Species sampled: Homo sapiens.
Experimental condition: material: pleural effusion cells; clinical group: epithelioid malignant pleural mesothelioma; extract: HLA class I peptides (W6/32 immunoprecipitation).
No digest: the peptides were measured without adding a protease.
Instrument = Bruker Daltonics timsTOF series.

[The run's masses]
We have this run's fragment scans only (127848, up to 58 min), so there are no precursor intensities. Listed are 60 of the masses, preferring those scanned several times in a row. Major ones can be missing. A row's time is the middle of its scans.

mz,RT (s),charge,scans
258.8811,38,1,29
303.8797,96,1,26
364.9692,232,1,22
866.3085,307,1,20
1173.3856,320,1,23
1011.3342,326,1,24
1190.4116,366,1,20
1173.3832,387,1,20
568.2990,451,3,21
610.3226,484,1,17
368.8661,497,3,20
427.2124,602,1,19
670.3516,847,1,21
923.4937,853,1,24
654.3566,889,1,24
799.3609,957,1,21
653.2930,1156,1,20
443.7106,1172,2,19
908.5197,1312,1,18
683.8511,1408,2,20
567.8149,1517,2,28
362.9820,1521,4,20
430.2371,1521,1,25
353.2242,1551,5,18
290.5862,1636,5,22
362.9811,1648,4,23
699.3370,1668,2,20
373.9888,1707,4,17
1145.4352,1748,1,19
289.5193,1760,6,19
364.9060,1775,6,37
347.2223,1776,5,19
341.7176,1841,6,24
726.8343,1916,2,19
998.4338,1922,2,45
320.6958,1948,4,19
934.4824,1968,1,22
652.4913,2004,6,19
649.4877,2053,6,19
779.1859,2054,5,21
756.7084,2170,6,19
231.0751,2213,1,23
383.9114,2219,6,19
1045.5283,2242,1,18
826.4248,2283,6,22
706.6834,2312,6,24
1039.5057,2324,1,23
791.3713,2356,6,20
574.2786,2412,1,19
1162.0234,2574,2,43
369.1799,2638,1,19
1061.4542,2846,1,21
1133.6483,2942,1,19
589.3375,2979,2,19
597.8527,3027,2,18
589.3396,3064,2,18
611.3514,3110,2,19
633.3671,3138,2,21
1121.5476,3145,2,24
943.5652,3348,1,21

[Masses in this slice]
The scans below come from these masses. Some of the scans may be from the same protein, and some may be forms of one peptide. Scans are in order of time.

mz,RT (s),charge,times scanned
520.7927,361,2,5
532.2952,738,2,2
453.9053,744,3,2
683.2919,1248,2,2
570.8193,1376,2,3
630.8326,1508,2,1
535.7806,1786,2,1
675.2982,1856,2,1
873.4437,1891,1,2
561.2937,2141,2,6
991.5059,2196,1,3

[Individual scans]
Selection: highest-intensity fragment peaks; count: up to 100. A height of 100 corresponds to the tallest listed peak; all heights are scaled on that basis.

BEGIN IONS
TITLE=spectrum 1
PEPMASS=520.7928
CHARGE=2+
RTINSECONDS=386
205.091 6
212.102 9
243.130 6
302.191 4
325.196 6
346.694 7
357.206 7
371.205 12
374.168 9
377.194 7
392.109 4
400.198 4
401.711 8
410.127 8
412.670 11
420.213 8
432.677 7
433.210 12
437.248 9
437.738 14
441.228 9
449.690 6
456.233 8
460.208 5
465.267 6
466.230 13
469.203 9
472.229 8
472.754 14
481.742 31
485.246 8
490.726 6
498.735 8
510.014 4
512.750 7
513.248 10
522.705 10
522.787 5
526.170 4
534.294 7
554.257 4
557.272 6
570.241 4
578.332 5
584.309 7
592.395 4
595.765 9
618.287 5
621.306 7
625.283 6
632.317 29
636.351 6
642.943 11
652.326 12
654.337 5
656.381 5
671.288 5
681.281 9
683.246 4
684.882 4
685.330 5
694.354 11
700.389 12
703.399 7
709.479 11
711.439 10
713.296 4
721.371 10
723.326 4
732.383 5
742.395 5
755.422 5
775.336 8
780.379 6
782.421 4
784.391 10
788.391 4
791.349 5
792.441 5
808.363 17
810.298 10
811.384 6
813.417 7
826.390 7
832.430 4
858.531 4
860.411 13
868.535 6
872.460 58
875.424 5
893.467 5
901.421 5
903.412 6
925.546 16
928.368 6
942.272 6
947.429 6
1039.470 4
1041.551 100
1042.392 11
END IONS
Fragment ions: no assignments
Top candidate: none found

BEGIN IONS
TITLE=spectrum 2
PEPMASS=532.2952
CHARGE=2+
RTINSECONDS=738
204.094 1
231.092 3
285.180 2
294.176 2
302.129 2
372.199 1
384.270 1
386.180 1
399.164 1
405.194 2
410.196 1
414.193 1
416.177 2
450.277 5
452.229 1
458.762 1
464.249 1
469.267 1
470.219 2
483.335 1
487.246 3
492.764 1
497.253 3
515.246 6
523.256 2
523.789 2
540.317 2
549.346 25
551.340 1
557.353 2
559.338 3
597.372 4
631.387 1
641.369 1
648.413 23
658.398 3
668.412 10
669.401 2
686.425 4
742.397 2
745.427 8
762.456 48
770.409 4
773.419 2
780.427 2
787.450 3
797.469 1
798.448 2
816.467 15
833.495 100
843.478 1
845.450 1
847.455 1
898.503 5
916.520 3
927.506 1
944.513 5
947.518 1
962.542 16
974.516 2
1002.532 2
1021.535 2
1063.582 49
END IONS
Fragment ions:
294.18: y2 +KF
450.28: y3 +R
549.35: y4 +V
648.41: y5 +V
762.46: y6 +N
833.50: y7 +A
962.54: y8 +E
231.09: b2 +TE
302.13: b3 +A
416.18: b4 +N
515.25: b5 +V
770.41: b7 +VR
898.50: b8 +K
631.39: y5-NH3
745.43: y6-NH3
816.47: y7-NH3
944.51: y8-H2O
487.25: a5
523.79: precursor-NH3²⁺
1063.58: precursor
384.27: internal VRK
414.19: internal EANV
483.34: internal VVRK
Top candidate: TEANVVRKF
Estimated probability: 99%
Source protein: Sulfhydryl oxidase 1 (QSOX1, O00391)

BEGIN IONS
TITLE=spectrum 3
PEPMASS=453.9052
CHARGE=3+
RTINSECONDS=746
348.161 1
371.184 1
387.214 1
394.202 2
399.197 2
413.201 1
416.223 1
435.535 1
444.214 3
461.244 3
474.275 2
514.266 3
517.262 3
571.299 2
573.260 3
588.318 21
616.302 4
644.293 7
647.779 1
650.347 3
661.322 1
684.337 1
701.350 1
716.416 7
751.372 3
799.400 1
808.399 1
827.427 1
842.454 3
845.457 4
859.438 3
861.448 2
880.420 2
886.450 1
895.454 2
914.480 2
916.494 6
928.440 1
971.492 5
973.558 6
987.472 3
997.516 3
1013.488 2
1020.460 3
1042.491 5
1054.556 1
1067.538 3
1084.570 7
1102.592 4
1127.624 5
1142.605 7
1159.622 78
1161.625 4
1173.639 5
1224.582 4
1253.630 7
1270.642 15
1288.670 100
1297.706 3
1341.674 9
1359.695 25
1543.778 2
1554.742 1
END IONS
Fragment ions:
474.28: y3 +RLW
588.32: y4 +N
716.42: y5 +K
845.46: y6 +E
916.49: y7 +A
1159.62: y9 +SR
387.21: y9³⁺
1288.67: y10 +E
444.21: b4
644.29: b6 +AE
571.30: y4-NH3
1142.61: y9-NH3
1270.64: y10-H2O
416.22: a4
616.30: a6
1359.70: precursor
Top candidate: AESRAEKNRLW
Estimated probability: 99%
Source protein: Sulfhydryl oxidase 1 (QSOX1, O00391)

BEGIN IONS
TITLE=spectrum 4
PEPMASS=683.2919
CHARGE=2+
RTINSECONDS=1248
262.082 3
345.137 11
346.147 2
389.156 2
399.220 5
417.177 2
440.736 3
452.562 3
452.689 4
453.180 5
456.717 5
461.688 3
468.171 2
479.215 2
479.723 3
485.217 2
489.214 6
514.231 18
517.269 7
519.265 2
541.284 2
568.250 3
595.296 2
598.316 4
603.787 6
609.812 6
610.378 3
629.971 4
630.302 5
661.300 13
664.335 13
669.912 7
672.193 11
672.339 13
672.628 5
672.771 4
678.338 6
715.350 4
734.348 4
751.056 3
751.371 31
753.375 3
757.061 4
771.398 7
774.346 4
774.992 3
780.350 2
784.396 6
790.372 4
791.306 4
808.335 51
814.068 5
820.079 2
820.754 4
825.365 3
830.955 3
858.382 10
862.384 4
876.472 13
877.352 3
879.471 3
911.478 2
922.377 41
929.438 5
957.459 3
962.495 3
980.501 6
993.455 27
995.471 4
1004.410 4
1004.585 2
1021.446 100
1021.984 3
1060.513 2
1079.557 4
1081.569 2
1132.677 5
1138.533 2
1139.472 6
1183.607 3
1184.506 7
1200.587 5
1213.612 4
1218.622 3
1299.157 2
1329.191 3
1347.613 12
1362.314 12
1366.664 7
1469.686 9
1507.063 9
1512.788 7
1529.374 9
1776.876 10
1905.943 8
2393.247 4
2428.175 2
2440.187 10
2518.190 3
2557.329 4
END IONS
Fragment ions:
345.14: y2 +YY
514.23: b4
661.30: b5 +F
808.34: b6 +M(ox)
922.38: b7 +N
461.69: b7²⁺
1021.45: b8 +V
1184.51: b9 +Y
791.31: b6-NH3
858.38: b7-CH4SO
452.69: b7-H2O²⁺
453.18: b7-NH3²⁺
957.46: b8-CH4SO
1004.41: b8-NH3
780.35: a6
993.46: a8
Top candidate: RNQDFM(ox)NVYY
Estimated probability: 99%
Source protein: Exocyst complex component 7 (EXOC7, Q9UPT5)

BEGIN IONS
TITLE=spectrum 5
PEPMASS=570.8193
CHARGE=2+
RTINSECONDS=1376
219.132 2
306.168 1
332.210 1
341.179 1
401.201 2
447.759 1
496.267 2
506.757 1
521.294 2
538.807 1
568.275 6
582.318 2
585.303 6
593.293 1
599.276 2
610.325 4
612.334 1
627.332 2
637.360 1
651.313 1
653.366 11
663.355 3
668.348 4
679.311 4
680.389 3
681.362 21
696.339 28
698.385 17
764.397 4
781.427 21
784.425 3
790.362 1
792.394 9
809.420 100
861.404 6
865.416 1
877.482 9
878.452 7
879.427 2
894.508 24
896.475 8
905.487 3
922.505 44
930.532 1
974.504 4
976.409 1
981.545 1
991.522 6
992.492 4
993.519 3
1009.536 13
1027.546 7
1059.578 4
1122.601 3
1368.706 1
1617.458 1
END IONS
Fragment ions: no assignments
Top candidate: no peptide assigned
A peptide near this m/z would explain some peaks: IPRENAQISL [z=2] - y2 219.13, b5 610.33, b6 681.36, b7 809.42, b8 922.51, b9 1009.54, y9 1027.55

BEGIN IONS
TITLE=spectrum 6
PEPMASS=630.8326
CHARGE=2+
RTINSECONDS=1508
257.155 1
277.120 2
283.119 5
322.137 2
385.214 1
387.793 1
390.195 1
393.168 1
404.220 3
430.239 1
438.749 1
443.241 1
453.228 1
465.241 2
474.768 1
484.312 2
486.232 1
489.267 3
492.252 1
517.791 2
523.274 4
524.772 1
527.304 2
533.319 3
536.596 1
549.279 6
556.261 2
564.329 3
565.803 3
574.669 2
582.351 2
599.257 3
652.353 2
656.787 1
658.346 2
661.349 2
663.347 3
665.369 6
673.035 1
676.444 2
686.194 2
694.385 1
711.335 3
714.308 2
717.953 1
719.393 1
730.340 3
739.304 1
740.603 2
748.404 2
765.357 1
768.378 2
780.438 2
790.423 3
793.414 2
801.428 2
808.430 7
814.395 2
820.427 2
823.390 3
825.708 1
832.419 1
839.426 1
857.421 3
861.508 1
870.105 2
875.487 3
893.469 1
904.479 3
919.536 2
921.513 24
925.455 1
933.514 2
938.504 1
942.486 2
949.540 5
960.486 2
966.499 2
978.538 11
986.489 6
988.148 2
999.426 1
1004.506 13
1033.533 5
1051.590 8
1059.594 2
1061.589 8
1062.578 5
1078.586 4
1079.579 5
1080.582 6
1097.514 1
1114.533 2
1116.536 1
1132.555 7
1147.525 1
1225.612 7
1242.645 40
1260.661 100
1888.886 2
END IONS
Fragment ions:
283.12: y2 +TY
453.23: y4 +LG
857.42: y7 +KEF
1004.51: y8 +F
1132.56: y9 +Q
257.16: b2 +KQ
404.22: b3 +F
661.35: b5 +KE
808.43: b6 +F
921.51: b7 +L
978.54: b8 +G
1079.58: b9 +T
322.14: y3-H2O
711.34: y6-H2O
839.43: y7-H2O
986.49: y8-H2O
1114.53: y9-H2O
790.42: b6-H2O
904.48: b7-NH3
960.49: b8-H2O
1061.59: b9-H2O
1062.58: b9-NH3
780.44: a6
1051.59: a9
1260.66: precursor
390.20: internal EFL
1080.58: b9 iso1
Top candidate: KQFKEFLGTY
Estimated probability: 99%
Source protein: Mitochondrial import inner membrane translocase subunit Tim9 (TIMM9, Q9Y5J7)

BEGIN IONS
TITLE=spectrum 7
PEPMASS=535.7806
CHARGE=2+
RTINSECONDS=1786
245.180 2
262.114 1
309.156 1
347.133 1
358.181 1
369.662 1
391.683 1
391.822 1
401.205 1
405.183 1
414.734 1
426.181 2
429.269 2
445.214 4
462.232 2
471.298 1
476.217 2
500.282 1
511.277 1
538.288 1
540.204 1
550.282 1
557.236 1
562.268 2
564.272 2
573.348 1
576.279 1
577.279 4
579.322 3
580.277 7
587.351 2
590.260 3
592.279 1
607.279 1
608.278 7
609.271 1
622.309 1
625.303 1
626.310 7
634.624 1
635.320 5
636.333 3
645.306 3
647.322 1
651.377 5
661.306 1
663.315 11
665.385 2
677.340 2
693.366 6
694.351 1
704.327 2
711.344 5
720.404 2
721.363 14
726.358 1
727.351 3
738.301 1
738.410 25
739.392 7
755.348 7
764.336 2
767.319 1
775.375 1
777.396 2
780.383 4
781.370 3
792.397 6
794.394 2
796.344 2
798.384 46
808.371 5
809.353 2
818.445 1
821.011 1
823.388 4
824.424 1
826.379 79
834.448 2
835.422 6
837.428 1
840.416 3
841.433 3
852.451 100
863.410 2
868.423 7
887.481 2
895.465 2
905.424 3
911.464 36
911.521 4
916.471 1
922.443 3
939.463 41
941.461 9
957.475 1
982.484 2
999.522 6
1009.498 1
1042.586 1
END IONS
Fragment ions:
651.38: y5
738.41: y6 +S
852.45: y7 +N
999.52: y8 +F
576.28: b5
663.32: b6 +S
826.38: b7 +Y
939.46: b8 +L
720.40: y6-H2O
834.45: y7-H2O
835.42: y7-NH3
982.48: y8-NH3
645.31: b6-H2O
808.37: b7-H2O
809.35: b7-NH3
405.18: b7-NH3²⁺
922.44: b8-NH3
635.32: a6
798.38: a7
911.46: a8
262.11: internal FN
358.18: internal NSR
445.21: internal NSRS
636.33: a6 iso1
Top candidate: AFNSRSYLI
Estimated probability: 98%
Source protein: Zinc finger protein 267 (ZNF267, Q14586)

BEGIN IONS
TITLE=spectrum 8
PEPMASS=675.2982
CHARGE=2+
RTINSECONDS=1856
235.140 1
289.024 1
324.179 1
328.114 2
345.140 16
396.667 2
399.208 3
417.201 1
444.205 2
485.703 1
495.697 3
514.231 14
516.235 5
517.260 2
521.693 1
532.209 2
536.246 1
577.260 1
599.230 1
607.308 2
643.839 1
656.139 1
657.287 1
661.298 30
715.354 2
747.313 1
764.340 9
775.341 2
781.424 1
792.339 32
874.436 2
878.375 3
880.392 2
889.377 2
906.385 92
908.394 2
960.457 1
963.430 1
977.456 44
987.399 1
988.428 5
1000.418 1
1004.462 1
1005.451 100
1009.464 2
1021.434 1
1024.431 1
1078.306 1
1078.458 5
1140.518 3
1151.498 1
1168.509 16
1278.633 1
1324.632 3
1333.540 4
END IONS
Compared with scan 4, the neutral mass is about 15.99 Da lighter. Shared peaks include that scan's b4, b5 and y2. Moved by the same mass: that scan's b6 to 792.34, b7 to 906.39, b8 to 1005.45, b9 to 1168.51.
Fragment ions:
345.14: y2 +YY
444.21: y3 +V
399.21: b3 +RNQ
514.23: b4 +D
661.30: b5 +F
792.34: b6 +M
396.67: b6²⁺
906.39: b7 +N
1005.45: b8 +V
1168.51: b9 +Y
988.43: b8-NH3
1151.50: b9-NH3
764.34: a6
878.38: a7
977.46: a8
1140.52: a9
Top candidate: RNQDFMNVYY
Estimated probability: 99%
Source protein: Exocyst complex component 7 (EXOC7, Q9UPT5)

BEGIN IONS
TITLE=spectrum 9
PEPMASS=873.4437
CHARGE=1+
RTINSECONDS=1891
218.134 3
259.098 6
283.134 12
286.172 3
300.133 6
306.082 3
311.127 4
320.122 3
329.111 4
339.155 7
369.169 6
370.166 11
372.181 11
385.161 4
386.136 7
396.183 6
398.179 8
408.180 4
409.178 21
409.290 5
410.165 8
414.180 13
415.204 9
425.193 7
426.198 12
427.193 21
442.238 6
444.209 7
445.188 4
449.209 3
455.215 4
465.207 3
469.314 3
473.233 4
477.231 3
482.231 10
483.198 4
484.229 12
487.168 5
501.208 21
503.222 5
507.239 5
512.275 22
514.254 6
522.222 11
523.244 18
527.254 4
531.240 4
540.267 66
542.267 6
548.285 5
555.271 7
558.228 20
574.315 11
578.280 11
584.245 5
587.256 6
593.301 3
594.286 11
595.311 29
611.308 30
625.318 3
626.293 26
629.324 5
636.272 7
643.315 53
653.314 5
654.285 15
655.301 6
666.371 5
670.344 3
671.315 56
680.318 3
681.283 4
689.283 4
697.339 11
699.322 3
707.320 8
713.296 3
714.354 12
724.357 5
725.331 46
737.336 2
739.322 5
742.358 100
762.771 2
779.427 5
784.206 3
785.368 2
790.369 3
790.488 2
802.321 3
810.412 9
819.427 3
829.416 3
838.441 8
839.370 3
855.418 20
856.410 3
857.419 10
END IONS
Fragment ions:
574.32: y6
300.13: b3 +MPA
414.18: b4 +N
501.21: b5 +S
558.23: b6 +G
671.32: b7 +L
742.36: b8 +A
483.20: b5-H2O
653.31: b7-H2O
654.29: b7-NH3
725.33: b8-NH3
643.32: a7
714.35: a8
855.42: precursor-H2O
856.41: precursor-NH3
259.10: internal NSG
283.13: internal PAN
370.17: internal PANS
372.18: internal NSGL
427.19: internal PANSG
540.27: internal PANSGL
Top candidate: MPANSGLAL
Estimated probability: 99%
Source protein: Zinc finger C3H1 domain-containing protein (ZFC3H1, O60293)

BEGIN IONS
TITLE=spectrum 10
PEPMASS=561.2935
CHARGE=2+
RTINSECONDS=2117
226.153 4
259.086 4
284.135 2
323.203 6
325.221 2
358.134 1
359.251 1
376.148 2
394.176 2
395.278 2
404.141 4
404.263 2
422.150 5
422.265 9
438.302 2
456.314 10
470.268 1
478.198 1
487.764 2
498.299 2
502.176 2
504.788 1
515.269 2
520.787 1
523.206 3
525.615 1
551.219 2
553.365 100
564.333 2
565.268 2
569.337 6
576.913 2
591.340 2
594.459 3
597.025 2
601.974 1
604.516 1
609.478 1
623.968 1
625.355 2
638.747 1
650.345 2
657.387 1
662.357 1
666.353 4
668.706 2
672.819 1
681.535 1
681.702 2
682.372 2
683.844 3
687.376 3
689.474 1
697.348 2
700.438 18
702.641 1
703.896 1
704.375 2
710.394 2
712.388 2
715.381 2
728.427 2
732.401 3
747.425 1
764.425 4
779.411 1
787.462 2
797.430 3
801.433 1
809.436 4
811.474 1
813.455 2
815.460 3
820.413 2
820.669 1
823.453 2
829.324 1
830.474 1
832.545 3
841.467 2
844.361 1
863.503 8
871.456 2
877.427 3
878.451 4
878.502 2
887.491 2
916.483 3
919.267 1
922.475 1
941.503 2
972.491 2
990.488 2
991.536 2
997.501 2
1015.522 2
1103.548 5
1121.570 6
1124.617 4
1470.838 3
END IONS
Fragment ions:
359.25: y3 +KVL
456.31: y4 +P
553.37: y5 +P
700.44: y6 +F
863.50: y7 +Y
259.09: b2 +EE
422.15: b3 +Y
990.49: b8
438.30: y4-H2O
487.76: y8-H2O²⁺
404.14: b3-H2O
551.22: b4-H2O
972.49: b8-H2O
1121.57: precursor
226.15: internal PK
323.20: internal PPK
325.22: internal PKV
470.27: internal FPPK
Top candidate: EEYFPPKVL
Estimated probability: 99%
Source protein: C5a anaphylatoxin chemotactic receptor 1 (C5AR1, P21730)

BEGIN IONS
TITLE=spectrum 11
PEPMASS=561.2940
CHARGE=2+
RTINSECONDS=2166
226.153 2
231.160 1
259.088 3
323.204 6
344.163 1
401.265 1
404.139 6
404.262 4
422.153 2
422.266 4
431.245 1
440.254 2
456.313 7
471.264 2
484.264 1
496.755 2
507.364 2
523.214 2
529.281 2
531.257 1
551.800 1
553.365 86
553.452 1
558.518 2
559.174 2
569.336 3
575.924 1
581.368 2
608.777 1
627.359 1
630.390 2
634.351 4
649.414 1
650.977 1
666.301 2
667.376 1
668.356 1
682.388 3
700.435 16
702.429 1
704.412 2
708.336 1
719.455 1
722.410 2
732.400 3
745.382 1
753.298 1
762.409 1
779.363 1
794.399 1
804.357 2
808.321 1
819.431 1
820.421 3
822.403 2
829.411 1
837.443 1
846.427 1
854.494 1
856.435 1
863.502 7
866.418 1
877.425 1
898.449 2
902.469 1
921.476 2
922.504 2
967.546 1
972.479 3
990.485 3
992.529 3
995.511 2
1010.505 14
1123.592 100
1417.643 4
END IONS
The same precursor as scan 10. The peaks in common include that scan's b2, b3, b8, y4, y5, y6 and y7.
Fragment ions:
456.31: y4
553.37: y5 +P
700.44: y6 +F
863.50: y7 +Y
992.53: y8 +E
259.09: b2 +EE
422.15: b3 +Y
990.49: b8
404.14: b3-H2O
972.48: b8-H2O
323.20: internal PPK
422.27: internal PPKV
Top candidate: EEYFPPKVL
Estimated probability: 99%
Source protein: C5a anaphylatoxin chemotactic receptor 1 (C5AR1, P21730)

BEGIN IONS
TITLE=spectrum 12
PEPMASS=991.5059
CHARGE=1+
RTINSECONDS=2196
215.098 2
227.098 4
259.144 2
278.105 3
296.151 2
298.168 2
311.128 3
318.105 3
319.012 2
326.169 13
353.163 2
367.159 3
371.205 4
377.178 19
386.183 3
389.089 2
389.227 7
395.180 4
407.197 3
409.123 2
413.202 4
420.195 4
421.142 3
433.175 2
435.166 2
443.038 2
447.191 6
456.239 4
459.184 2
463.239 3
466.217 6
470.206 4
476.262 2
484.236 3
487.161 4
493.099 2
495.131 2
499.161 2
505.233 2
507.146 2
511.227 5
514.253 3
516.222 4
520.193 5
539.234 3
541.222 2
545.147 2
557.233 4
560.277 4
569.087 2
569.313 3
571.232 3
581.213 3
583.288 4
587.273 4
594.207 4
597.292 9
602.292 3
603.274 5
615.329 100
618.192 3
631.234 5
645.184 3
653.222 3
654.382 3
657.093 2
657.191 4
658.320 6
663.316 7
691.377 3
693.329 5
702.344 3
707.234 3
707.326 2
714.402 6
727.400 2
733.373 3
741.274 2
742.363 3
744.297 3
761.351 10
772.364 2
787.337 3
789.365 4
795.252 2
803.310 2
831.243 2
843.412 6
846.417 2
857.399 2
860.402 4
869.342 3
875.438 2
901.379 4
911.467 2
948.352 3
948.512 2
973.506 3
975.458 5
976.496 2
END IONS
Fragment ions:
389.23: y4
615.33: y6 +PE
714.40: y7 +V
278.11: b2 +NY
377.18: b3 +V
603.27: b5 +PE
702.34: b6 +V
789.37: b7 +S
860.40: b8 +A
772.36: b7-NH3
973.51: precursor-H2O
326.17: internal VPE
413.20: internal PEVS
484.24: internal PEVSA
Top candidate: NYVPEVSAL
Estimated probability: 99%
Source protein: Small ribosomal subunit protein eS17 (RPS17, P08708)

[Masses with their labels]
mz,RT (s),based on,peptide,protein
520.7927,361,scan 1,unknown,-
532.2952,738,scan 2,TEANVVRKF,QSOX1
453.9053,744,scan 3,AESRAEKNRLW,QSOX1
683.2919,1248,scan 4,RNQDFM(ox)NVYY,EXOC7
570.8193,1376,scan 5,unknown,-
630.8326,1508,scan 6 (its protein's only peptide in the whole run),KQFKEFLGTY,TIMM9 (rests on one peptide)
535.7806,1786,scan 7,AFNSRSYLI,ZNF267
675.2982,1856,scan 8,RNQDFMNVYY,EXOC7
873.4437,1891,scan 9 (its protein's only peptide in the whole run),MPANSGLAL,ZFC3H1 (rests on one peptide)
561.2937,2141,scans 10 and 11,EEYFPPKVL,C5AR1
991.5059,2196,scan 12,NYVPEVSAL,RPS17

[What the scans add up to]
- Scans 2 and 3: 2 peptides of Sulfhydryl oxidase 1 (QSOX1, O00391). These scans cover residues 221-229 and 653-663 of its 747 residues.